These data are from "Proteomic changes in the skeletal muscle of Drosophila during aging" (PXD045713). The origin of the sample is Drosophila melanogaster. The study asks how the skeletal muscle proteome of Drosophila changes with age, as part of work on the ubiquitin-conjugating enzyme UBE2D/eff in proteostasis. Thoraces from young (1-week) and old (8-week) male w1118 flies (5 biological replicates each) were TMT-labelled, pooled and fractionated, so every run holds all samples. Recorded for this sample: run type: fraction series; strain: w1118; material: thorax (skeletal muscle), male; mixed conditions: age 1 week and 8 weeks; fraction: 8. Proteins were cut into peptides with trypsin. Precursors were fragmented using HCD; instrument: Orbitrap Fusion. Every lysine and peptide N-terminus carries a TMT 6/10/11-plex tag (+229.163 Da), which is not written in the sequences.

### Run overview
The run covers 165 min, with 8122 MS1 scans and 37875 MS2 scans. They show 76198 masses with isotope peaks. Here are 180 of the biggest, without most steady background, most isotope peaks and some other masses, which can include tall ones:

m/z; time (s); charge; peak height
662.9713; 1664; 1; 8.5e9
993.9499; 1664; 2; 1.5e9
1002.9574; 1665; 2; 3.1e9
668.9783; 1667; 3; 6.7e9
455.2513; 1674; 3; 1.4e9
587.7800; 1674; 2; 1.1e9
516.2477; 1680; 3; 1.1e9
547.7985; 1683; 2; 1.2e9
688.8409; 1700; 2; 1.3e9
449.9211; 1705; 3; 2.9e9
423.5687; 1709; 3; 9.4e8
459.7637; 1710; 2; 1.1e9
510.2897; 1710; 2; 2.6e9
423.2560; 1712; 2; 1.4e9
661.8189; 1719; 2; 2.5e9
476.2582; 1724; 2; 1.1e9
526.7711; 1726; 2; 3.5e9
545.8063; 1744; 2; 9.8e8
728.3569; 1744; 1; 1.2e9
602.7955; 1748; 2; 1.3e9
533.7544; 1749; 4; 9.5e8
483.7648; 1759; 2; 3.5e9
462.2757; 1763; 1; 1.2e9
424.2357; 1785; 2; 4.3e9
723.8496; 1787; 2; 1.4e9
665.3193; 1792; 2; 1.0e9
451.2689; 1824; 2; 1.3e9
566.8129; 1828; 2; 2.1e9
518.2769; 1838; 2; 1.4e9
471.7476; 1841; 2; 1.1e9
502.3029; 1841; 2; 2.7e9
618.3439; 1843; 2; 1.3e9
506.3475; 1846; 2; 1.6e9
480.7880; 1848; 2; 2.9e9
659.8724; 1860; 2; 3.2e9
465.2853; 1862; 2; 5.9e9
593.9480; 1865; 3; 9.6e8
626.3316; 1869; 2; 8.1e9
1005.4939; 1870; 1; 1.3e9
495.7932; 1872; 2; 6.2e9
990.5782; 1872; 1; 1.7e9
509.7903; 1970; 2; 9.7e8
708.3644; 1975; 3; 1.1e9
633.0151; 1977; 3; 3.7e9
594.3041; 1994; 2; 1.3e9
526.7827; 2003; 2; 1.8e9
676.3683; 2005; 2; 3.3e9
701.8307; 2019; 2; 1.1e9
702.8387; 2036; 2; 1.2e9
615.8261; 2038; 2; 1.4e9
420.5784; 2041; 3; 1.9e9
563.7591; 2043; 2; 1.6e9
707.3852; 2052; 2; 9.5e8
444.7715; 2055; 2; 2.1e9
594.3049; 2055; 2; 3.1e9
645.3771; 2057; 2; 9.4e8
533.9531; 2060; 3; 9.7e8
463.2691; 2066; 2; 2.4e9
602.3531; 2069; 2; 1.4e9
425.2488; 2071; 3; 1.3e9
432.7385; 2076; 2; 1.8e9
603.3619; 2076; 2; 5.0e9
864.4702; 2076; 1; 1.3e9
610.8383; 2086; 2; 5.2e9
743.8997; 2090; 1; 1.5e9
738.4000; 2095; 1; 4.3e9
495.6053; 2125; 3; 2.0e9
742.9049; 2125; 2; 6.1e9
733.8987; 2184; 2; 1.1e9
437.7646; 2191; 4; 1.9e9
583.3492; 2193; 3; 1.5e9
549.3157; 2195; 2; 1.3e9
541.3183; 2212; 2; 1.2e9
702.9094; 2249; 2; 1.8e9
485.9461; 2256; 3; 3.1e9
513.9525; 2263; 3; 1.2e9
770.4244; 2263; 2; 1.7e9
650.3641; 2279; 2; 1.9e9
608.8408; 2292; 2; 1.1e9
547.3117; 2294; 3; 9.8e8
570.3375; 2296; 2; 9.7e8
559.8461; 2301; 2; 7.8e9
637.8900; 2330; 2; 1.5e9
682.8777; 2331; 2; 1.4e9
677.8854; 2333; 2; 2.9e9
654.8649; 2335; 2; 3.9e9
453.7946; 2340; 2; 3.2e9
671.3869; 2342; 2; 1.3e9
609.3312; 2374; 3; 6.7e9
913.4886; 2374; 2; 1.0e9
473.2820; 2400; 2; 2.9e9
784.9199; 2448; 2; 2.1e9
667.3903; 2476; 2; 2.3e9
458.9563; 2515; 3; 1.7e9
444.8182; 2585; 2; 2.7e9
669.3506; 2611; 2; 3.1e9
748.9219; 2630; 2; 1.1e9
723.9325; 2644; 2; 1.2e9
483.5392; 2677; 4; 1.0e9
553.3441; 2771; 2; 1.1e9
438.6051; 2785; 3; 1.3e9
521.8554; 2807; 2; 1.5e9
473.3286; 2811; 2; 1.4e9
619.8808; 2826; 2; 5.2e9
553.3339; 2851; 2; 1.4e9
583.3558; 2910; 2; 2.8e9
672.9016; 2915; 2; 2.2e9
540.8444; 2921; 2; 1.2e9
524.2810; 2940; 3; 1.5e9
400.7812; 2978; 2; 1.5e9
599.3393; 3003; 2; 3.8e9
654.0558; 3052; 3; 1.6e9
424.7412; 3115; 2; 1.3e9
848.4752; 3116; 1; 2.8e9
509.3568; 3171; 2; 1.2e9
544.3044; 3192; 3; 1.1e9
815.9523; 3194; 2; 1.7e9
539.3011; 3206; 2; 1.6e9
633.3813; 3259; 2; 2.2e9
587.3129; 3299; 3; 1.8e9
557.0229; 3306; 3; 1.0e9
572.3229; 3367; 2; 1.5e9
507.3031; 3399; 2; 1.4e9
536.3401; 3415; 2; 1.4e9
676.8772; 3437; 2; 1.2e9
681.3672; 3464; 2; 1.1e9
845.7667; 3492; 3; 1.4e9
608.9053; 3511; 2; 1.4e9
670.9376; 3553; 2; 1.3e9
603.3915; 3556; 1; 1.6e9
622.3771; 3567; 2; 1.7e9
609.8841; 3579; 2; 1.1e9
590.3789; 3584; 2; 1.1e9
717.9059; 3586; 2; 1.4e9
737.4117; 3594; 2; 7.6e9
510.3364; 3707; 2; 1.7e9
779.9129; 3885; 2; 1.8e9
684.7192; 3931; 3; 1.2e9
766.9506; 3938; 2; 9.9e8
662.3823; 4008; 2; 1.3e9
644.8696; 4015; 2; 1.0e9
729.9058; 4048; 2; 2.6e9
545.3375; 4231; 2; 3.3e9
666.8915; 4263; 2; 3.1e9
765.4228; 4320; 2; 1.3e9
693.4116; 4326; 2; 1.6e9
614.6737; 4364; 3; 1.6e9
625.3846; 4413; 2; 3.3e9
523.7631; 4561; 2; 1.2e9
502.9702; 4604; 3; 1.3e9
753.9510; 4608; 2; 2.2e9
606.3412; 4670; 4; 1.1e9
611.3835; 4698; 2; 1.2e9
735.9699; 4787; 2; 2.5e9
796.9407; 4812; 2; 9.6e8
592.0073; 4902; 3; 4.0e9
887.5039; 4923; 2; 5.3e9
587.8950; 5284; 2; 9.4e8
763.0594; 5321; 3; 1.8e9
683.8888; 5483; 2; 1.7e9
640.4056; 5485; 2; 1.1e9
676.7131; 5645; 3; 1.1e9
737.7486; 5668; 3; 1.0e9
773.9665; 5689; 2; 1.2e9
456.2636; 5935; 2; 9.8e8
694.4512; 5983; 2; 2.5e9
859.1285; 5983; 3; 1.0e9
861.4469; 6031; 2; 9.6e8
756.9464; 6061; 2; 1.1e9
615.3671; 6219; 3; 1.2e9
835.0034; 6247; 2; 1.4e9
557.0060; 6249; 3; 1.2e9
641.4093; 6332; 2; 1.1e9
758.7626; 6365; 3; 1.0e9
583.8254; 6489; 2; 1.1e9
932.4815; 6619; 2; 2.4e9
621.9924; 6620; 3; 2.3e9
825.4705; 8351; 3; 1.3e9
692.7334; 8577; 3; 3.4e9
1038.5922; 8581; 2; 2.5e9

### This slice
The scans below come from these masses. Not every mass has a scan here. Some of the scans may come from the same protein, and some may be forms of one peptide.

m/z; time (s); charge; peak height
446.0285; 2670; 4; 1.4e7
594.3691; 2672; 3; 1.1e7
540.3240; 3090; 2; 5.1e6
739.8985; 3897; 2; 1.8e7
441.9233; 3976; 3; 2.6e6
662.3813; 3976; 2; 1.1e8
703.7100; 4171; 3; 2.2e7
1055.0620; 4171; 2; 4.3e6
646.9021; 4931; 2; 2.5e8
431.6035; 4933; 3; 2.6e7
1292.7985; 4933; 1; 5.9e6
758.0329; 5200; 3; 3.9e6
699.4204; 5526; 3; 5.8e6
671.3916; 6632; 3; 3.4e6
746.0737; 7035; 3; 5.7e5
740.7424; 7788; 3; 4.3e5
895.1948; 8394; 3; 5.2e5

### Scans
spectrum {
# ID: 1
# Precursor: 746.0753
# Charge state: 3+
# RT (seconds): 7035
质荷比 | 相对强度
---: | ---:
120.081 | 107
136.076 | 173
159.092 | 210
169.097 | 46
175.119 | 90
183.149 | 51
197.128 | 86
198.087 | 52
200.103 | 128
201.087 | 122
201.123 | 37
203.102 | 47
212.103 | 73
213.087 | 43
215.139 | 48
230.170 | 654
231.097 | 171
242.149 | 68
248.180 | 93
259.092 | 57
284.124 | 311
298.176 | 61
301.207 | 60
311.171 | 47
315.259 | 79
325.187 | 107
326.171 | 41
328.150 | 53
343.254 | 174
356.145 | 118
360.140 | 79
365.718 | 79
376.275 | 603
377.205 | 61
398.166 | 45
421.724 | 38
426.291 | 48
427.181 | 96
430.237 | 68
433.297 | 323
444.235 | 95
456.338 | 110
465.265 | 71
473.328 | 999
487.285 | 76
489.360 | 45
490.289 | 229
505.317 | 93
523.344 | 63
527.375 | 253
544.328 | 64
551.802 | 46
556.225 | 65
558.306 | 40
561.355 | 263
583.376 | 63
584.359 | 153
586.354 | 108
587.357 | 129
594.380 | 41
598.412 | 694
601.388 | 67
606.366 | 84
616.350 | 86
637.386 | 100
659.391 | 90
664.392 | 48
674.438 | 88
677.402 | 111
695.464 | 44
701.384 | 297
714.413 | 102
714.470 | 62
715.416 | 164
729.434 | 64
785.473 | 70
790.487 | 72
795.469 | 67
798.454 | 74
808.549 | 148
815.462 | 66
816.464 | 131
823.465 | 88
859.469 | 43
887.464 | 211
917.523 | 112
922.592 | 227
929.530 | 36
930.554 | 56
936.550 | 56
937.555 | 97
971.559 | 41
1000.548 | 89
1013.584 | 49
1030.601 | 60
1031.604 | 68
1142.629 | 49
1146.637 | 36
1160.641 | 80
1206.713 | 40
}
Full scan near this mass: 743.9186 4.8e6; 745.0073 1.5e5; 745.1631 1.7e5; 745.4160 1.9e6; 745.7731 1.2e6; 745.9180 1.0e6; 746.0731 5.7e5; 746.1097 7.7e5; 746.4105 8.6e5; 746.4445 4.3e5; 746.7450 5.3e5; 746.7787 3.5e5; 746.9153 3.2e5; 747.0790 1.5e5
Labelled peaks: {"y1": 376.275, "y2": 473.328, "y3": 601.388, "y4": 714.470, "b1": 377.205, "b2": 490.289, "b4": 701.384, "b5": 887.464, "b6": 1000.548, "y3-H2O": 583.376, "y3-NH3": 584.359, "b2-CH4SO": 426.291, "b3-CH4SO": 523.344, "b4-CH4SO": 637.386, "b5-CH4SO": 823.465, "b6-CH4SO": 936.550, "a5": 859.469, "int(LPN)": 325.187, "int(TEE)": 360.140, "immonium Y": 136.076, "immonium W": 159.092, "intact tag": 230.170}
Interpretation: M(ox)LPNWLTEEYLQPK
Match confidence: 99%
Alternative assignments: none
Source protein: AT20832p (CG16898, Q8T8W7)

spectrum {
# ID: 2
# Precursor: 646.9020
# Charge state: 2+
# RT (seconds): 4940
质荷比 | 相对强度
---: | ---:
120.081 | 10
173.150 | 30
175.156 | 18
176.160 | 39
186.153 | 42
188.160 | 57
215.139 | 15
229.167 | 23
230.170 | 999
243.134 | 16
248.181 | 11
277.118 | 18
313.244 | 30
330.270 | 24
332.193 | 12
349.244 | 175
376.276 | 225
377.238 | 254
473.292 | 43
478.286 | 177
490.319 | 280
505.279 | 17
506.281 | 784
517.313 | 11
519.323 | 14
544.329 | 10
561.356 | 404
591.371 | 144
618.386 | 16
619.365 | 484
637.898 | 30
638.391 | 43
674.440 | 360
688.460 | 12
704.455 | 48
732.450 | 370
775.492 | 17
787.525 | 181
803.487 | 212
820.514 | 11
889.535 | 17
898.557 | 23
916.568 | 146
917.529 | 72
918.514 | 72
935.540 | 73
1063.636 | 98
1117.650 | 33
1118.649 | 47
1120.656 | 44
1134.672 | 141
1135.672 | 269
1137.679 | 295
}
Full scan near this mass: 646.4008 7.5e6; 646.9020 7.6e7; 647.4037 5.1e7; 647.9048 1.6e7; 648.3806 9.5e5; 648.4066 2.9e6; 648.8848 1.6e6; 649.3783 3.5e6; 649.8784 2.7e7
Labelled peaks: {"y1": 376.276, "y2": 490.319, "y3": 561.356, "y4": 674.440, "y5": 787.525, "y6": 916.568, "b1": 377.238, "b2": 506.281, "b3": 619.365, "b4": 732.450, "b5": 803.487, "b6": 917.529, "y2-NH3": 473.292, "y3-NH3": 544.329, "y6-H2O": 898.557, "a1": 349.244, "a2": 478.286, "a3": 591.371, "a4": 704.455, "a5": 775.492, "a6": 889.535, "precursor-H2O++": 637.898, "precursor-NH3++": 638.391, "int(EI-CO)": 215.139, "int(EI)": 243.134, "immonium F": 120.081, "intact tag": 230.170}
Interpretation: FEILANK
Match confidence: 99%
Alternative assignments: none
Source protein: AT14148p (Sccpdh1, Q9VN86)

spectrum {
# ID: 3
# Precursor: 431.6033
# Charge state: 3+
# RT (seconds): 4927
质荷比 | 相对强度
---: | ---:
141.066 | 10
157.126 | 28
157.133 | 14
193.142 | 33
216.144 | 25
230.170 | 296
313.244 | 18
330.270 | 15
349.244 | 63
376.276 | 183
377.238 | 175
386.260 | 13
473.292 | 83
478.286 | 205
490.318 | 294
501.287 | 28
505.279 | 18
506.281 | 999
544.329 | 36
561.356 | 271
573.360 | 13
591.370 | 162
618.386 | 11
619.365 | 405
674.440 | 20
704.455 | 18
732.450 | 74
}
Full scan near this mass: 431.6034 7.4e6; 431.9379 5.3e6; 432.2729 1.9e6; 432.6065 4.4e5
Same neutral mass as scan 2, at another charge and at about the same time. Shared peaks include scan 2's b1, b2, b3, b4, y1, y2, y3 and y4.
Labelled peaks: {"y1": 376.276, "y2": 490.318, "y3": 561.356, "y4": 674.440, "b1": 377.238, "b2": 506.281, "b3": 619.365, "b4": 732.450, "y2-NH3": 473.292, "y3-NH3": 544.329, "a1": 349.244, "a2": 478.286, "a3": 591.370, "a4": 704.455, "intact tag": 230.170}
Interpretation: FEILANK
Match confidence: 99%
Alternative assignments: none
Source protein: AT14148p (Sccpdh1, Q9VN86)

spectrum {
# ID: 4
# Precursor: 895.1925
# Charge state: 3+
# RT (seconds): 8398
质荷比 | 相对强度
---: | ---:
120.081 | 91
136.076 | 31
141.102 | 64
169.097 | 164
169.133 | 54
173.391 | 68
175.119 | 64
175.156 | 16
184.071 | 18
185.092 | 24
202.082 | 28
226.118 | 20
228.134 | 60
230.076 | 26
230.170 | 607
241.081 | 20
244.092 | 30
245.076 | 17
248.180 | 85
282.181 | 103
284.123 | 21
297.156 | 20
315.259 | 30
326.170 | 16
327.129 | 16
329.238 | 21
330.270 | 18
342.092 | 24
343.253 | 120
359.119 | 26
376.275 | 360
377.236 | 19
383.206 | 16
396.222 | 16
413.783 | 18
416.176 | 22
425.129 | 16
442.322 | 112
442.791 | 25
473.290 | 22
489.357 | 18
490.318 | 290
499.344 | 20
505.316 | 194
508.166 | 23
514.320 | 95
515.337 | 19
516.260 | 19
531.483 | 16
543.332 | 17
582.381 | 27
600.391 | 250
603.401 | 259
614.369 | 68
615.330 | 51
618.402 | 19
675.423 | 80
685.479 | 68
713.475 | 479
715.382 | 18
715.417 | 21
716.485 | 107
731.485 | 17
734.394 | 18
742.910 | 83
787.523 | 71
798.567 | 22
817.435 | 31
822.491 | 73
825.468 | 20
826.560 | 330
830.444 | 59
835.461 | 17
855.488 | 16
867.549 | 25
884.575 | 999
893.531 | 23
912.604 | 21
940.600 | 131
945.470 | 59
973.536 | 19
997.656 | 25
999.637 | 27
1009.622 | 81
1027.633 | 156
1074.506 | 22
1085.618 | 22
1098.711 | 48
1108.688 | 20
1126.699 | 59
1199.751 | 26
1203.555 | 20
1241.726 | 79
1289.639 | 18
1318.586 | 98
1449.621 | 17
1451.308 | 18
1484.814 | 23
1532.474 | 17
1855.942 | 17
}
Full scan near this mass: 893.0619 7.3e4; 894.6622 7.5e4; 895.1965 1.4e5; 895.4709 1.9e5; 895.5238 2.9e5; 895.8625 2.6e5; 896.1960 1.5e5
Labelled peaks: {"y1": 376.275, "y2": 490.318, "y3": 603.401, "y4": 716.485, "y5": 787.523, "y6": 884.575, "y6++": 442.791, "y7": 997.656, "y8": 1098.711, "y9": 1199.751, "b1": 343.253, "b2": 442.322, "b3": 499.344, "b4": 600.391, "b5": 713.475, "b6": 826.560, "b7": 940.600, "b8": 1027.633, "b9": 1126.699, "b10": 1241.726, "b12": 1484.814, "y2-NH3": 473.290, "y6-NH3": 867.549, "b4-H2O": 582.381, "b8-H2O": 1009.622, "b9-H2O": 1108.688, "a1": 315.259, "a5": 685.479, "a6": 798.567, "a7": 912.604, "a8": 999.637, "int(PA-CO)": 141.102, "int(PA)": 169.097, "int(NS-H2O)": 184.071, "int(NS)": 202.082, "int(LN)": 228.134, "int(DN)": 230.076, "int(NE)": 244.092, "int(IPA)": 282.181, "int(DNE)": 359.119, "int(NSVD)": 416.176, "intact tag": 230.170}
Interpretation: IVGTILNSVDNETTIPAIINK
Match confidence: 99%
Alternative assignments: none
Source protein: Drosophila retrotransposon 412 genome (ORF2, A2NU64)

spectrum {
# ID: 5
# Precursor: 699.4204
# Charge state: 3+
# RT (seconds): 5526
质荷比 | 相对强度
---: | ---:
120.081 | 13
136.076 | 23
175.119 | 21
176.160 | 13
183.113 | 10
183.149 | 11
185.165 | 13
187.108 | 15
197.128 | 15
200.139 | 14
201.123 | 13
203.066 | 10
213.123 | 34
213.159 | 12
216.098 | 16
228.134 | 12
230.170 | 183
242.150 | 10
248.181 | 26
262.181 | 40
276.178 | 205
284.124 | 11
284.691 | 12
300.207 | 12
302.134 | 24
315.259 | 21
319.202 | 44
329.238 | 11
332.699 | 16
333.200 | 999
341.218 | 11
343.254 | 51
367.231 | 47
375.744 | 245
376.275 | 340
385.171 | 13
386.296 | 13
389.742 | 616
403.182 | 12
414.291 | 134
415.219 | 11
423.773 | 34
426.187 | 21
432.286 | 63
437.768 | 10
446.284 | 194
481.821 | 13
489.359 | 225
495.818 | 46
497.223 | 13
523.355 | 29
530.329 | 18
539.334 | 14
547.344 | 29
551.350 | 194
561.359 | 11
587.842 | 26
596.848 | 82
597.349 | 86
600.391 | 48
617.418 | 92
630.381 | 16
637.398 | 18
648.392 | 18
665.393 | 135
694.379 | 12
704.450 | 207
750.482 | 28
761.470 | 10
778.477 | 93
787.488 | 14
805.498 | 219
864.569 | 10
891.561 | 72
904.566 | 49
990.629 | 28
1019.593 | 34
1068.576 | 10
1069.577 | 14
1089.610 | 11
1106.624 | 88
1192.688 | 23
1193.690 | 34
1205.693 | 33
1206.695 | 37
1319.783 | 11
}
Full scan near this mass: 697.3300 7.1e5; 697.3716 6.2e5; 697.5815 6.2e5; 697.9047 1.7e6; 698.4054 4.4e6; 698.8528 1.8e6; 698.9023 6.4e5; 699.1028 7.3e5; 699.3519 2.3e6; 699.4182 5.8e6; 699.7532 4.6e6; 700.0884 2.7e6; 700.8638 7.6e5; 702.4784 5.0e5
Labelled peaks: {"y1": 376.275, "y2": 489.359, "y3": 617.418, "y4": 704.450, "y5": 805.498, "y6": 904.566, "y7": 1019.593, "y8": 1106.624, "y9": 1205.693, "b1": 343.254, "b2": 414.291, "b3": 551.350, "b3++": 276.178, "b4": 665.393, "b4++": 333.200, "b5": 778.477, "b5++": 389.742, "b6": 891.561, "b6++": 446.284, "b7": 990.629, "b7++": 495.818, "b8++": 539.334, "b9": 1192.688, "b9++": 596.848, "y3-NH3": 600.391, "y5-H2O": 787.488, "b6-NH3++": 437.768, "b8-H2O++": 530.329, "b9-H2O++": 587.842, "a1": 315.259, "a2": 386.296, "a3": 523.355, "a4": 637.398, "a5": 750.482, "int(VT-H2O)": 183.113, "int(LV-CO)": 185.165, "int(VS)": 187.108, "int(NL-CO)": 200.139, "int(VT)": 201.123, "int(SD)": 203.066, "int(LV)": 213.159, "int(SQ)": 216.098, "int(NL)": 228.134, "int(QL)": 242.150, "int(VSD-H2O)": 284.124, "int(VSD)": 302.134, "int(NLL)": 341.218, "int(SDVT)": 403.182, "int(LVSD)": 415.219, "intact tag": 230.170, "b9++ 13C": 597.349, "b9 13C": 1193.690, "y9 13C": 1206.695}
Interpretation: LAHNLLVSDVTSQLK
Match confidence: 99%
Alternative assignments: none
Source protein: Cullin 3, isoform F (Cul3, Q8IP45)

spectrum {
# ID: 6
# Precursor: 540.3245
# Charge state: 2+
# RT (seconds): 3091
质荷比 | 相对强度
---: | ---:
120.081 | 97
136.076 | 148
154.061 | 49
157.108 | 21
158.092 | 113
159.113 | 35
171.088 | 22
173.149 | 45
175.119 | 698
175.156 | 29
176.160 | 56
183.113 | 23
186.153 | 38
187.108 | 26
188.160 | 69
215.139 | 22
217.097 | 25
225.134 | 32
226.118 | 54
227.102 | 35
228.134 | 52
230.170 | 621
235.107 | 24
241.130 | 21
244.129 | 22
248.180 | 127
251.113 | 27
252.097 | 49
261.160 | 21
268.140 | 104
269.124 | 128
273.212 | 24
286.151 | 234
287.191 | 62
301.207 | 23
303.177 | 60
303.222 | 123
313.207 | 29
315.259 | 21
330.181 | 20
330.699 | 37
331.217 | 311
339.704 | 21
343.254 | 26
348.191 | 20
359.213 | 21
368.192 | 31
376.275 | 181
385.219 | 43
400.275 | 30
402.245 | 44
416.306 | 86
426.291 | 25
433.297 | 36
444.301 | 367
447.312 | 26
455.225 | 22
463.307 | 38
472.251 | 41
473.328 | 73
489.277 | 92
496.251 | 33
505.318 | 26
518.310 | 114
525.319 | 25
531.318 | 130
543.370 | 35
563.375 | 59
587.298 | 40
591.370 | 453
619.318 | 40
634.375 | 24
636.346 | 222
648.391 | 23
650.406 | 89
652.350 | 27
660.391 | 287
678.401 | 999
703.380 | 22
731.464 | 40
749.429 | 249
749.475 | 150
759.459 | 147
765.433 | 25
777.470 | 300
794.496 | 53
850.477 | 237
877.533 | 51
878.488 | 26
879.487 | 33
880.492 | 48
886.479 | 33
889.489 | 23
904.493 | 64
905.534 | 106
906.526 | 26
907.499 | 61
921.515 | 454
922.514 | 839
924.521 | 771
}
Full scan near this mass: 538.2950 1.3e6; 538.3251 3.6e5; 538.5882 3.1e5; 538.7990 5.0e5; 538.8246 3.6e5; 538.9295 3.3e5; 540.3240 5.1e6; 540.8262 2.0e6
Labelled peaks: {"y1": 175.119, "y2": 303.177, "y3": 402.245, "y4": 489.277, "y5": 636.346, "y6": 749.429, "b1": 331.217, "b2": 444.301, "b3": 591.370, "b4": 678.401, "b5": 777.470, "b6": 905.534, "y1-H2O": 157.108, "y1-NH3": 158.092, "y2-NH3": 286.151, "y3-NH3": 385.219, "y4-NH3": 472.251, "y5-NH3": 619.318, "b2-H2O": 426.291, "b4-H2O": 660.391, "b5-H2O": 759.459, "a1": 303.222, "a2": 416.306, "a3": 563.375, "a4": 650.406, "a5": 749.475, "a6": 877.533, "precursor-H2O++": 531.318, "int(SV-CO)": 159.113, "int(SV)": 187.108, "int(FS-H2O)": 217.097, "int(VQ)": 228.134, "int(FS)": 235.107, "int(IF)": 261.160, "int(IFS-H2O)": 330.181, "int(IFS)": 348.191, "immonium F": 120.081, "intact tag": 230.170}
Interpretation: TIFSVQR
Match confidence: 99%
Alternative assignments: none
Source protein: RE04053p (Upf2, Q9W3L1)

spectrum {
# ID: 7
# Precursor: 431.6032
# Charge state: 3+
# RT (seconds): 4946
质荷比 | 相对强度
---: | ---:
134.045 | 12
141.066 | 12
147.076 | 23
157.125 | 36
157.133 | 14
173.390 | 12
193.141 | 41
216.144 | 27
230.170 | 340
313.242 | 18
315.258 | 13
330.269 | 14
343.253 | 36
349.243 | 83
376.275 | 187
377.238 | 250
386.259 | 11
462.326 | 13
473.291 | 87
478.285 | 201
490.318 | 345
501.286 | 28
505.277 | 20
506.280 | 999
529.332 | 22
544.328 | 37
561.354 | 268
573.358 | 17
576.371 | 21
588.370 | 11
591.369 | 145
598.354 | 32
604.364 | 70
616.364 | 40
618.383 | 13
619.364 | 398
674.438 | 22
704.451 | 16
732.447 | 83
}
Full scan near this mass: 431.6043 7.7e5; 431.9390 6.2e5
Same precursor as scan 3 and at about the same time. The peaks in common include scan 3's b1, b2, b3, b4, y1, y2, y3 and y4.
Labelled peaks: {"y1": 376.275, "y2": 490.318, "y3": 561.354, "y4": 674.438, "b1": 377.238, "b2": 506.280, "b3": 619.364, "b4": 732.447, "y2-NH3": 473.291, "y3-NH3": 544.328, "a1": 349.243, "a2": 478.285, "a3": 591.369, "a4": 704.451, "intact tag": 230.170}
Interpretation: FEILANK
Match confidence: 99%
Alternative assignments: none
Source protein: AT14148p (Sccpdh1, Q9VN86)

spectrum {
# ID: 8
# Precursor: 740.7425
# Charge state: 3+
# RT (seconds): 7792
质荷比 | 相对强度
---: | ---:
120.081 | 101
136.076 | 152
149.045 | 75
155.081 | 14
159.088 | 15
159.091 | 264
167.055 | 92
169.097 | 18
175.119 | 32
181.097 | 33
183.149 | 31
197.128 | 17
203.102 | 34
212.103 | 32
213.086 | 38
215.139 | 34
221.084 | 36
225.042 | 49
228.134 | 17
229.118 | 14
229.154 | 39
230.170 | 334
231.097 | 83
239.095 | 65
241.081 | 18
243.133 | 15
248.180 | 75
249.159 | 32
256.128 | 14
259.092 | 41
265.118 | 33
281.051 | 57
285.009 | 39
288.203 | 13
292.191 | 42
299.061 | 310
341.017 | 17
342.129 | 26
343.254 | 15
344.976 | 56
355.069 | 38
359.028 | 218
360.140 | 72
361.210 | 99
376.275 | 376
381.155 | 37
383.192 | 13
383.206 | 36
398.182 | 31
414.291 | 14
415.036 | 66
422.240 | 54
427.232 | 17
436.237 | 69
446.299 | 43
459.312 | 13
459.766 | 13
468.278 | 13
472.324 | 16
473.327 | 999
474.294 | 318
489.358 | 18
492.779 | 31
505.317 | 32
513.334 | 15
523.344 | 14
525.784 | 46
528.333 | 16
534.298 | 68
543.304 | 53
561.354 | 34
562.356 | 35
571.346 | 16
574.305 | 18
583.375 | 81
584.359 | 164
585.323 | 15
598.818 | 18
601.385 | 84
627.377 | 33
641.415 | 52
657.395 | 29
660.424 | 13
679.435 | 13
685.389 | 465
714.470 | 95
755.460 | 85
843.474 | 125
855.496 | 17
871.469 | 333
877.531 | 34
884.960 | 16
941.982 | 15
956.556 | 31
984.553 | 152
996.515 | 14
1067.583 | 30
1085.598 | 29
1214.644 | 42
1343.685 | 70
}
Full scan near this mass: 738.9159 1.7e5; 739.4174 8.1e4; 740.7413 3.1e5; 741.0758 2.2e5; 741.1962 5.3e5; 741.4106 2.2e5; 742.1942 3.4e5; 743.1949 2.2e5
Relative to scan 1, the neutral mass is about 16.00 Da lighter. Recurring here: that scan's y1, y2, y3 and y4. Moved by the same mass: that scan's b1 to 361.210, b2 to 474.294, b4 to 685.389, b5 to 871.469, b6 to 984.553.
Labelled peaks: {"y1": 376.275, "y2": 473.327, "y3": 601.385, "y4": 714.470, "y5": 877.531, "b1": 361.210, "b2": 474.294, "b3": 571.346, "b4": 685.389, "b5": 871.469, "b6": 984.553, "b7": 1085.598, "b8": 1214.644, "b9": 1343.685, "y3-H2O": 583.375, "y3-NH3": 584.359, "b7-H2O": 1067.583, "a2": 446.299, "a4": 657.395, "a5": 843.474, "a6": 956.556, "int(LT-H2O)": 197.128, "int(TE-CO)": 203.102, "int(PN)": 212.103, "int(TE-H2O)": 213.086, "int(LT)": 215.139, "int(TE)": 231.097, "int(EE-H2O)": 241.081, "int(EE)": 259.092, "int(TEE-H2O)": 342.129, "int(TEE)": 360.140, "int(PNW)": 398.182, "immonium Y": 136.076, "immonium W": 159.091, "intact tag": 230.170}
Interpretation: MLPNWLTEEYLQPK
Match confidence: 99%
Alternative assignments: none
Source protein: AT20832p (CG16898, Q8T8W7)

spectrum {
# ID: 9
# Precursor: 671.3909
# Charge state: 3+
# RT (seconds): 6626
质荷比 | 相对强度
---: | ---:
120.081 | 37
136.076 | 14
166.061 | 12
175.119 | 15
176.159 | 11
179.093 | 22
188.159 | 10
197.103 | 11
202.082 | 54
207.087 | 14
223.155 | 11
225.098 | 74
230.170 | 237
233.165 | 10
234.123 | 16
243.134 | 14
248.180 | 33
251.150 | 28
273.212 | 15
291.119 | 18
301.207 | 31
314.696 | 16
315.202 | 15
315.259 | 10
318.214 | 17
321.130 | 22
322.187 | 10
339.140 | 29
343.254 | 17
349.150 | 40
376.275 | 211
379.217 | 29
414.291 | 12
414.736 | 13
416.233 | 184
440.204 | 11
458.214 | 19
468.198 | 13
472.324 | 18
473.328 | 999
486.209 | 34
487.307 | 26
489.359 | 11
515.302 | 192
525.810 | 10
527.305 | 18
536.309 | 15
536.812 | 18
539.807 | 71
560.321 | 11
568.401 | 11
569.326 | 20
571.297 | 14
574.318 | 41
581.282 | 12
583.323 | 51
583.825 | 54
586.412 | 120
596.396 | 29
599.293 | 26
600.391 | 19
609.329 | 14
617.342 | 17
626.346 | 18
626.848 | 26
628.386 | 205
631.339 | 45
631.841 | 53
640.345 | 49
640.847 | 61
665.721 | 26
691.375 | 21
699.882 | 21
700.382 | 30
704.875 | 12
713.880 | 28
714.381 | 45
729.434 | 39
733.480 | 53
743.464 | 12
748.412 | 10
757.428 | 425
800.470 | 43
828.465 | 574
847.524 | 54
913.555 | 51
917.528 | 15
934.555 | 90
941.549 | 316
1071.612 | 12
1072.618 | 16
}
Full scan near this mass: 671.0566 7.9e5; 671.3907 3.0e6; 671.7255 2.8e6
Labelled peaks: {"y1": 376.275, "y2": 473.328, "y3": 586.412, "y4": 733.480, "y5": 847.524, "y6": 934.555, "y7": 1071.612, "y7++": 536.309, "b1": 301.207, "b2": 416.233, "b3": 515.302, "b4": 628.386, "b5": 757.428, "b6": 828.465, "b7": 941.549, "b8++": 539.807, "b9++": 583.323, "b10++": 640.345, "b11++": 713.880, "y3-H2O": 568.401, "y6-NH3": 917.528, "y7-H2O++": 527.305, "b9-H2O++": 574.318, "b10-H2O++": 631.339, "b11-H2O++": 704.875, "a1": 273.212, "a3": 487.307, "a4": 600.391, "a5": 729.434, "a6": 800.470, "a7": 913.555, "precursor-NH3+++": 665.721, "int(HS-CO)": 197.103, "int(SN)": 202.082, "int(HS-H2O)": 207.087, "int(LH-CO)": 223.155, "int(HS)": 225.098, "int(LE)": 243.134, "int(LH)": 251.150, "int(HSN-H2O)": 321.130, "int(ALH)": 322.187, "int(HSN)": 339.140, "int(SNF)": 349.150, "int(HSNF)": 486.209, "immonium F": 120.081, "intact tag": 230.170, "y7++ 13C": 536.812, "b9++ 13C": 583.825, "b10-H2O++ 13C": 631.841, "b10++ 13C": 640.847, "b11++ 13C": 714.381, "y7 13C": 1072.618}
Interpretation: ADVLEALHSNFLPK
Match confidence: 99%
Alternative assignments: none
Source protein: Cullin 3, isoform F (Cul3, Q8IP45)

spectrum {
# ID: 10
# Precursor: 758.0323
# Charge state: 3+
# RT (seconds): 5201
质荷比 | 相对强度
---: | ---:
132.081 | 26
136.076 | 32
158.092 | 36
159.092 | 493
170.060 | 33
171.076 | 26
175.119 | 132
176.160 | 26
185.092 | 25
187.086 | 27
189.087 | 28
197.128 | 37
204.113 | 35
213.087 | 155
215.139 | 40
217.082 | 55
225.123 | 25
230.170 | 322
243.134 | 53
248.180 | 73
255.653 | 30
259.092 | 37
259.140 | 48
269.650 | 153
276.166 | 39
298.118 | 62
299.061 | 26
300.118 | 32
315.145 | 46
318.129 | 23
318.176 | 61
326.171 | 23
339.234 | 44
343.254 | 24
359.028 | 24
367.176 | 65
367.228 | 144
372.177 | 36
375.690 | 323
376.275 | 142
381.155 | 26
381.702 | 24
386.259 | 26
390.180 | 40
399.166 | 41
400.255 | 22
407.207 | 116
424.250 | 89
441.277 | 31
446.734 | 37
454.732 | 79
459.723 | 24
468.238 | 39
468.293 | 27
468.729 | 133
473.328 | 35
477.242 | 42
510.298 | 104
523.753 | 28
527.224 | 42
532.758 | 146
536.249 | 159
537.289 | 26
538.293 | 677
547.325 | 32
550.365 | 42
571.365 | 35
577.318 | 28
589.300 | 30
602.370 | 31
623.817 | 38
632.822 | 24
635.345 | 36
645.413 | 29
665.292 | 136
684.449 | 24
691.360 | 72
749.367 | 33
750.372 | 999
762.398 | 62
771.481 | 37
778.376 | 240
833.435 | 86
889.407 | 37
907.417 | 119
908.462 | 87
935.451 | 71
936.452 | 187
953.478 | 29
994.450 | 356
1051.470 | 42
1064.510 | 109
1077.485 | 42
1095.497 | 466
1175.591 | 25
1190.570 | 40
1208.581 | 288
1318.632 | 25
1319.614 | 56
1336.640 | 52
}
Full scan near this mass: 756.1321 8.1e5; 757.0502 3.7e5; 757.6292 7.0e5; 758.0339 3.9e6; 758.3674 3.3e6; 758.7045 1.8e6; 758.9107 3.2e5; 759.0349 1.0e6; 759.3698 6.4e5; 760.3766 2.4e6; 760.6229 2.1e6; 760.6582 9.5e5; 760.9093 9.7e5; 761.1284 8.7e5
Labelled peaks: {"y1": 175.119, "y2": 276.166, "y3": 407.207, "y4": 536.249, "y5": 665.292, "y6": 778.376, "y7": 907.417, "y8": 994.450, "y9": 1095.497, "y10": 1208.581, "y11": 1336.640, "b1": 367.228, "b2": 424.250, "b3": 538.293, "b3++": 269.650, "b4": 635.345, "b4++": 318.176, "b5": 750.372, "b5++": 375.690, "b6": 936.452, "b6++": 468.729, "b7": 1064.510, "b7++": 532.758, "b8++": 589.300, "y1-NH3": 158.092, "y2-NH3": 259.140, "y3-NH3": 390.180, "y7-H2O": 889.407, "y9-H2O": 1077.485, "y10-H2O": 1190.570, "y11-H2O": 1318.632, "y11-NH3": 1319.614, "b5-NH3++": 367.176, "b6-H2O++": 459.723, "b7-H2O++": 523.753, "a1": 339.234, "a3": 510.298, "a6": 908.462, "int(TS-H2O)": 171.076, "int(PD-CO)": 185.092, "int(TS)": 189.087, "int(LT-H2O)": 197.128, "int(PD)": 213.087, "int(LT)": 215.139, "int(SE)": 217.082, "int(EL-H2O)": 225.123, "int(EL)": 243.134, "int(EE)": 259.092, "int(TSE-H2O)": 300.118, "int(WQ)": 315.145, "int(TSE)": 318.129, "int(ELE)": 372.177, "int(PDW)": 399.166, "int(PDWQ)": 527.224, "immonium W": 159.092, "intact tag": 230.170}
Interpretation: HGNPDWQLTSELEEMTR
Match confidence: 99%
Alternative assignments: none
Source protein: Autophagy-related protein 9 (Atg9, A0A0B4KF86)

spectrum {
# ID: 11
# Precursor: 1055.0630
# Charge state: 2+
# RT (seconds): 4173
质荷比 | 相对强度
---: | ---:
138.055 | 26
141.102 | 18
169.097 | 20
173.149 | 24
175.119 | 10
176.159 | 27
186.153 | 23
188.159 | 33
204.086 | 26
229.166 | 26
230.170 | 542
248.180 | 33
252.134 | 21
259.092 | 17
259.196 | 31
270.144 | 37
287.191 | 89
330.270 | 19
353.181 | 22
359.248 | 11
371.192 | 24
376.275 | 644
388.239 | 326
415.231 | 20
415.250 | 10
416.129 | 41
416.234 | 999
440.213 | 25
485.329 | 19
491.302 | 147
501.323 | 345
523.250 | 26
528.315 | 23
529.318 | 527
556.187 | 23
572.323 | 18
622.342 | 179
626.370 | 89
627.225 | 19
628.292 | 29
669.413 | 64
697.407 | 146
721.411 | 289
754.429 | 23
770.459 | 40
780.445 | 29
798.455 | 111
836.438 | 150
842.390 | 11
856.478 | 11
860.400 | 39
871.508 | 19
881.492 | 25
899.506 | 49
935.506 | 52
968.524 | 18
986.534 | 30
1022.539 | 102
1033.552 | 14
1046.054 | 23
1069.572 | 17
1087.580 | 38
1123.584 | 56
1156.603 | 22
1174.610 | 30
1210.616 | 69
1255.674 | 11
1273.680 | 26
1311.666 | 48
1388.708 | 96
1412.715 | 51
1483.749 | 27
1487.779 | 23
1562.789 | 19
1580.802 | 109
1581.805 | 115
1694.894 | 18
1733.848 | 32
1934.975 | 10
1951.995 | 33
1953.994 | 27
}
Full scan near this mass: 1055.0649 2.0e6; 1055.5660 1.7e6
Labelled peaks: {"y1": 376.275, "y2": 491.302, "y3": 622.342, "y4": 721.411, "y5": 836.438, "y6": 935.506, "y7": 1022.539, "y8": 1123.584, "y9": 1210.616, "y10": 1311.666, "y11": 1412.715, "y12": 1483.749, "y13": 1580.802, "b1": 287.191, "b2": 416.234, "b3": 529.318, "b4": 626.370, "b5": 697.407, "b6": 798.455, "b7": 899.506, "b8": 986.534, "b9": 1087.580, "b10": 1174.610, "b11": 1273.680, "b12": 1388.708, "b13": 1487.779, "b15": 1733.848, "y1-NH3": 359.248, "y13-H2O": 1562.789, "b6-H2O": 780.445, "b7-H2O": 881.492, "b8-H2O": 968.524, "b9-H2O": 1069.572, "b10-H2O": 1156.603, "b11-H2O": 1255.674, "a1": 259.196, "a2": 388.239, "a3": 501.323, "a5": 669.413, "a6": 770.459, "a7": 871.508, "precursor-H2O++": 1046.054, "int(PA-CO)": 141.102, "int(PA)": 169.097, "int(PAT-H2O)": 252.134, "int(PAT)": 270.144, "int(PATT)": 371.192, "intact tag": 230.170, "y13 13C": 1581.805}
Interpretation: GELPATTSTSVDVMDK
Match confidence: 99%
Alternative assignments: none
Source protein: Eukaryotic translation initiation factor 3 subunit C (eIF3c, A1ZAX1)

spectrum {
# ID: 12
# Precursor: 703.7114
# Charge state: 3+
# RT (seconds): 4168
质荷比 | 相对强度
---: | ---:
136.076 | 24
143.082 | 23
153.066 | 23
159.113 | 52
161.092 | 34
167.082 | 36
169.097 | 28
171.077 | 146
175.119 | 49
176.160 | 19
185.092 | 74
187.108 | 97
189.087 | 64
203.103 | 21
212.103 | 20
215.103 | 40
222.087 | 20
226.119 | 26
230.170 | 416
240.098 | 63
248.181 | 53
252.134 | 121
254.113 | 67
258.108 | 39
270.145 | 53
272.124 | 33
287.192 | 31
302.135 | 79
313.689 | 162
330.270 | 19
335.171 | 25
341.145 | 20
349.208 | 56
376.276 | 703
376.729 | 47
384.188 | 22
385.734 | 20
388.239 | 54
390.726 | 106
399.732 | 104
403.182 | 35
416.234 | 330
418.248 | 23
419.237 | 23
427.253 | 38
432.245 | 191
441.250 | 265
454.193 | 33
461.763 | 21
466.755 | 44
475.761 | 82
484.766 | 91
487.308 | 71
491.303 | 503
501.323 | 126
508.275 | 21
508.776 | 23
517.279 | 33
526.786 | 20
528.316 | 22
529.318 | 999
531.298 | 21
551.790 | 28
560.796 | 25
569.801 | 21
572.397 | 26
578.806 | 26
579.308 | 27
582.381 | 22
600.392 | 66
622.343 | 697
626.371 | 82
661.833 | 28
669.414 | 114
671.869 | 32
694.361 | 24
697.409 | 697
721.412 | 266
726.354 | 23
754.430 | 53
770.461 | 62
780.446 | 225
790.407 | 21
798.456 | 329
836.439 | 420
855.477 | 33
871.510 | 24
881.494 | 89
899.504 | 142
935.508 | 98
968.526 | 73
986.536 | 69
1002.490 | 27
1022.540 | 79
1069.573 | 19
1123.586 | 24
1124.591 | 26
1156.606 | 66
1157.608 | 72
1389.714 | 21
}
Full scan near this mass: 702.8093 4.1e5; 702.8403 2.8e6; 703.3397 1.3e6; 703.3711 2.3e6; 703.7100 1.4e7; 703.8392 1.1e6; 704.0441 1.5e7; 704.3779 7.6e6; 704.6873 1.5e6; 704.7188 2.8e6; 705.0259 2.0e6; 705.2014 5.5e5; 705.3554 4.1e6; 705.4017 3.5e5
The same neutral mass as scan 11, at another charge and at about the same time. Recurring here: that scan's y1, y2, y3, y4, y5, y6, y7 and y8.
Labelled peaks: {"y1": 376.276, "y2": 491.303, "y3": 622.343, "y4": 721.412, "y5": 836.439, "y6": 935.508, "y7": 1022.540, "y8": 1123.586, "b1": 287.192, "b2": 416.234, "b3": 529.318, "b4": 626.371, "b5": 697.409, "b6": 798.456, "b7": 899.504, "b8": 986.536, "b6-H2O": 780.446, "b7-H2O": 881.494, "b8-H2O": 968.526, "b9-H2O": 1069.573, "b10-H2O": 1156.606, "a2": 388.239, "a3": 501.323, "a5": 669.414, "a6": 770.461, "a7": 871.510, "int(SV-CO)": 159.113, "int(TS-CO)": 161.092, "int(PA)": 169.097, "int(TS-H2O)": 171.077, "int(TT-H2O)": 185.092, "int(SV)": 187.108, "int(TS)": 189.087, "int(TT)": 203.103, "int(VD)": 215.103, "int(PAT-H2O)": 252.134, "int(PAT)": 270.145, "int(SVD)": 302.135, "int(TSVD)": 403.182, "intact tag": 230.170, "y8 13C": 1124.591, "b10-H2O 13C": 1157.608}
Interpretation: GELPATTSTSVDVMDK
Match confidence: 99%
Alternative assignments: none
Source protein: Eukaryotic translation initiation factor 3 subunit C (eIF3c, A1ZAX1)
Likely interfering peptide: EATYYPRPDEFLPER, 3+, precursor 704.69. Ions: y1 175.119, b3 531.298, b4 694.361, y6 790.407, y8 1002.490

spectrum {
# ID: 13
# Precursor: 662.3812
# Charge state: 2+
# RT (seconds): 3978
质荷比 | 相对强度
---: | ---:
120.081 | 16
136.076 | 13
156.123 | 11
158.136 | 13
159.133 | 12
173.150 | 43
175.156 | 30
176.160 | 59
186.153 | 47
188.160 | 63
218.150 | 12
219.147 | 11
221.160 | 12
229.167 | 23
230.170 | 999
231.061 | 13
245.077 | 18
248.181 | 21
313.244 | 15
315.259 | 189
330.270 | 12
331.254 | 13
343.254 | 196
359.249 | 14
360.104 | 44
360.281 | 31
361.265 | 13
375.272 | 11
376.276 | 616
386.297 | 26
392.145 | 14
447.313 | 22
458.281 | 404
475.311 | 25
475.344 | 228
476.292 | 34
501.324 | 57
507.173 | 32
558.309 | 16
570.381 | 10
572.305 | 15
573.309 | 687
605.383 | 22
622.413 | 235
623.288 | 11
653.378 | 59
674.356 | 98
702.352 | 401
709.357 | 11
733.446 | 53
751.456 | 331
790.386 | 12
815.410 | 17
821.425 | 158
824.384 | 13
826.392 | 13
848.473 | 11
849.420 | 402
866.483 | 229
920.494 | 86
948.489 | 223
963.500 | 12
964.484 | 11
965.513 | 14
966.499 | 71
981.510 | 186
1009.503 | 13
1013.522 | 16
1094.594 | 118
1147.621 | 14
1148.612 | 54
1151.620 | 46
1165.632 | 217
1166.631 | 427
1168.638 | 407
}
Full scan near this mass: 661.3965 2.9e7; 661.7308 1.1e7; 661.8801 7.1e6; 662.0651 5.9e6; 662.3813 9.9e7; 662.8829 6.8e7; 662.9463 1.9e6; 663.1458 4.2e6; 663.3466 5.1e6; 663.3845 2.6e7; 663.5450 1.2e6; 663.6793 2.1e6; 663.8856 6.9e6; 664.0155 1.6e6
Labelled peaks: {"y1": 376.276, "y2": 475.344, "y3": 622.413, "y4": 751.456, "y5": 866.483, "y6": 981.510, "b1": 343.254, "b2": 458.281, "b3": 573.309, "b4": 702.352, "b5": 849.420, "b6": 948.489, "y1-NH3": 359.249, "y3-NH3": 605.383, "y4-H2O": 733.446, "y5-H2O": 848.473, "y6-H2O": 963.500, "y6-NH3": 964.484, "a1": 315.259, "a4": 674.356, "a5": 821.425, "a6": 920.494, "precursor-H2O++": 653.378, "int(DD)": 231.061, "int(DE)": 245.077, "int(DDE)": 360.104, "int(DEF)": 392.145, "int(DDEF)": 507.173, "immonium F": 120.081, "intact tag": 230.170}
Interpretation: LDDEFVK
Match confidence: 99%
Alternative assignments: none
Source protein: Eukaryotic translation initiation factor 3 subunit C (eIF3c, A1ZAX1)

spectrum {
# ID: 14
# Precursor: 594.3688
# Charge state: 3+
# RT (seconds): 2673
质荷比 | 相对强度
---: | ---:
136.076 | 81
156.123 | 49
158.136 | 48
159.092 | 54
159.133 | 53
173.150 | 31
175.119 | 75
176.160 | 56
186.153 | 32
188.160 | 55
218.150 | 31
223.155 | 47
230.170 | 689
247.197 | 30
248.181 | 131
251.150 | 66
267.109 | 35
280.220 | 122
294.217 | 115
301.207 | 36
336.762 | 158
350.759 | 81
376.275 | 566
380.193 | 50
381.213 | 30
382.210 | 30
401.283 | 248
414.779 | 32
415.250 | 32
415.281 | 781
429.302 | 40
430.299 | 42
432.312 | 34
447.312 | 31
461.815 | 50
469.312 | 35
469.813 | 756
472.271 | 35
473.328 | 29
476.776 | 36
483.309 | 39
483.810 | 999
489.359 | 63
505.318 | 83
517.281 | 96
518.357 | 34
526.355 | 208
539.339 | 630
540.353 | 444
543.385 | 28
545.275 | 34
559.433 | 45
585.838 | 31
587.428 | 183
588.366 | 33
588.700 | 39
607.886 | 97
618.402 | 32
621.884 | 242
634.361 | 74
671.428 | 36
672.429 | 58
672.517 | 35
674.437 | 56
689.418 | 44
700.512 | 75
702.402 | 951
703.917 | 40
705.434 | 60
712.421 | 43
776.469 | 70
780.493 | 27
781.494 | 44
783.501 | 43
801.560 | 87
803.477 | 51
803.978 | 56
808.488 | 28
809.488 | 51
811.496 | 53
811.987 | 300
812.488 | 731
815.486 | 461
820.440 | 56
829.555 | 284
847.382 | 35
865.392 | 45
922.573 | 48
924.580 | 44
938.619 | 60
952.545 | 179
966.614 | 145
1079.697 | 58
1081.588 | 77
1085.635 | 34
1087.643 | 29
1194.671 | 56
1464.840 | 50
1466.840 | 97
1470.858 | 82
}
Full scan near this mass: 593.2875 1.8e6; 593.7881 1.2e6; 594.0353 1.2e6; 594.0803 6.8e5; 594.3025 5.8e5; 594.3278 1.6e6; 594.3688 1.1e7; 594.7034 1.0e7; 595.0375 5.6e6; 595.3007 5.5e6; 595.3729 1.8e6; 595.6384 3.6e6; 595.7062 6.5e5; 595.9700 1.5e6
Labelled peaks: {"y1": 376.275, "y2": 539.339, "y3": 702.402, "y4": 815.486, "y5": 952.545, "y5++": 476.776, "y6": 1081.588, "y7": 1194.671, "b1": 587.428, "b1++": 294.217, "b2": 700.512, "b2++": 350.759, "b3": 829.555, "b3++": 415.281, "b4": 966.614, "b4++": 483.810, "b5": 1079.697, "b5++": 540.353, "b6++": 621.884, "a1": 559.433, "a2": 672.517, "a3": 801.560, "a4": 938.619, "precursor-H2O+++": 588.366, "int(HL-CO)": 223.155, "int(HL)": 251.150, "int(EH)": 267.109, "int(IEH)": 380.193, "immonium Y": 136.076, "intact tag": 230.170, "precursor-H2O+++ 13C": 588.700}
Interpretation: KIEHLYYK
Match confidence: 99%
Alternative assignments: none
Source protein: Eukaryotic translation initiation factor 3 subunit C (eIF3c, A1ZAX1)

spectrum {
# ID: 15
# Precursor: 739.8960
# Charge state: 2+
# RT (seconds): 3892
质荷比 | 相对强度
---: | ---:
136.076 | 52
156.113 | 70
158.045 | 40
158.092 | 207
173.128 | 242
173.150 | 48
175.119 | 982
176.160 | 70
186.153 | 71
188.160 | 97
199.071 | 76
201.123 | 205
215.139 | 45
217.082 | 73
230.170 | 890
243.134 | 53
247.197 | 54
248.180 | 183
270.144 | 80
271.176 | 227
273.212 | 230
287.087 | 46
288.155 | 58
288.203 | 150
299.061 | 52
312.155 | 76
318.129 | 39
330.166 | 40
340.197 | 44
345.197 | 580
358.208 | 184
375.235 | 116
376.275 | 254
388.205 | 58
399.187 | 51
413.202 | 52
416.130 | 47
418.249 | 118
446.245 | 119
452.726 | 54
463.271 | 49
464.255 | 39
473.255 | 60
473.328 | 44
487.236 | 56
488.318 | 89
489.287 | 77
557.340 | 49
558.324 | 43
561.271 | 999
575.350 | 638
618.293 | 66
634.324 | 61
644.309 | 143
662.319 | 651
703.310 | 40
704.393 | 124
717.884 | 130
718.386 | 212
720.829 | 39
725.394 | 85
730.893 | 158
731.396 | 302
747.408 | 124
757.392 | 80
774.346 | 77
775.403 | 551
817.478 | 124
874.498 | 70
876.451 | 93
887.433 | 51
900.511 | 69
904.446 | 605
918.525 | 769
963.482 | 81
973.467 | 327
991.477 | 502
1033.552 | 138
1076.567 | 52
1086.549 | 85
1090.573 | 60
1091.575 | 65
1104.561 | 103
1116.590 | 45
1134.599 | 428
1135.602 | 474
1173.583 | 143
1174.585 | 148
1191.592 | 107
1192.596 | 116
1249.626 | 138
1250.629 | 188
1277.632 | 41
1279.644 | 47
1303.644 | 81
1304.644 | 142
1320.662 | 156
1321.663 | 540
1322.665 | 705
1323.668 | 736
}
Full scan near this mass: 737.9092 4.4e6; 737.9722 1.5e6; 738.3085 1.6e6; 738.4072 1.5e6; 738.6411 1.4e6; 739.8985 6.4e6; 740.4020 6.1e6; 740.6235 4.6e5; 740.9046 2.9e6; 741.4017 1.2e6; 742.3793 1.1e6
Labelled peaks: {"y1": 175.119, "y2": 288.203, "y3": 375.235, "y4": 488.318, "y5": 575.350, "y6": 704.393, "y7": 817.478, "y8": 918.525, "y9": 1033.552, "y10": 1134.599, "b1": 345.197, "b2": 446.245, "b3": 561.271, "b4": 662.319, "b5": 775.403, "b6": 904.446, "b7": 991.477, "b8": 1104.561, "b9": 1191.592, "y1-NH3": 158.092, "y2-NH3": 271.176, "y3-NH3": 358.208, "y5-H2O": 557.340, "y5-NH3": 558.324, "y8-H2O": 900.511, "y10-H2O": 1116.590, "b4-H2O": 644.309, "b5-H2O": 757.392, "b7-H2O": 973.467, "b8-H2O": 1086.549, "b9-H2O": 1173.583, "a2": 418.249, "a4": 634.324, "a5": 747.408, "a6": 876.451, "a7": 963.482, "a8": 1076.567, "precursor-H2O++": 730.893, "int(SL-CO)": 173.128, "int(TD-H2O)": 199.071, "int(SL)": 201.123, "int(TL)": 215.139, "int(TD)": 217.082, "int(LE)": 243.134, "int(SLS-H2O)": 270.144, "int(SLS)": 288.155, "int(DTL-H2O)": 312.155, "int(TDT)": 318.129, "int(DTL)": 330.166, "intact tag": 230.170, "y10 13C": 1135.602, "b9-H2O 13C": 1174.585, "b9 13C": 1192.596}
Interpretation: DTDTLESLSLR
Match confidence: 99%
Alternative assignments: none
Source protein: very-long-chain enoyl-CoA reductase (Tecr, Q95R45)

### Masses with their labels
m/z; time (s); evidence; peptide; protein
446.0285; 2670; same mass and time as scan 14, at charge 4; KIEHLYYK; eIF3c
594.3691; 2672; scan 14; KIEHLYYK; eIF3c
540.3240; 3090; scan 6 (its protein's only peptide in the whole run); TIFSVQR; Upf2 (rests on one peptide)
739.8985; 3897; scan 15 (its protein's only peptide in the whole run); DTDTLESLSLR; Tecr (rests on one peptide)
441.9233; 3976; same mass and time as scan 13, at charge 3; LDDEFVK; eIF3c
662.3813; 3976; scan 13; LDDEFVK; eIF3c
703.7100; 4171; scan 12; GELPATTSTSVDVMDK; eIF3c
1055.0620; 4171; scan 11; GELPATTSTSVDVMDK; eIF3c
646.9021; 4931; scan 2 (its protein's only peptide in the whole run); FEILANK; Sccpdh1 (rests on one peptide)
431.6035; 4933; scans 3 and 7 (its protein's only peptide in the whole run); FEILANK; Sccpdh1 (rests on one peptide)
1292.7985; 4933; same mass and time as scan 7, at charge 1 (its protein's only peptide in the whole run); FEILANK; Sccpdh1 (rests on one peptide)
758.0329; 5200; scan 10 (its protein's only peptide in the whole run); HGNPDWQLTSELEEMTR; Atg9 (rests on one peptide)
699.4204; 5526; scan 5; LAHNLLVSDVTSQLK; Cul3
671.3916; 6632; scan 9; ADVLEALHSNFLPK; Cul3
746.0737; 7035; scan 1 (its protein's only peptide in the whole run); M(ox)LPNWLTEEYLQPK; AT20832p (Q8T8W7) (rests on one peptide)
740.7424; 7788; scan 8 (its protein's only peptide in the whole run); MLPNWLTEEYLQPK; AT20832p (Q8T8W7) (rests on one peptide)
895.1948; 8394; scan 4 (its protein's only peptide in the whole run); IVGTILNSVDNETTIPAIINK; ORF2 (rests on one peptide)

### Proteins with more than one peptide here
- Scans 5 and 9: 2 peptides of Cullin 3, isoform F (Cul3, Q8IP45). These scans cover residues 250-263 and 883-897 of its 934 residues.
- Scans 11, 12, 13 and 14: 3 peptides of Eukaryotic translation initiation factor 3 subunit C (eIF3c, A1ZAX1). These scans cover residues 428-434, 483-490 and 501-516 of its 910 residues.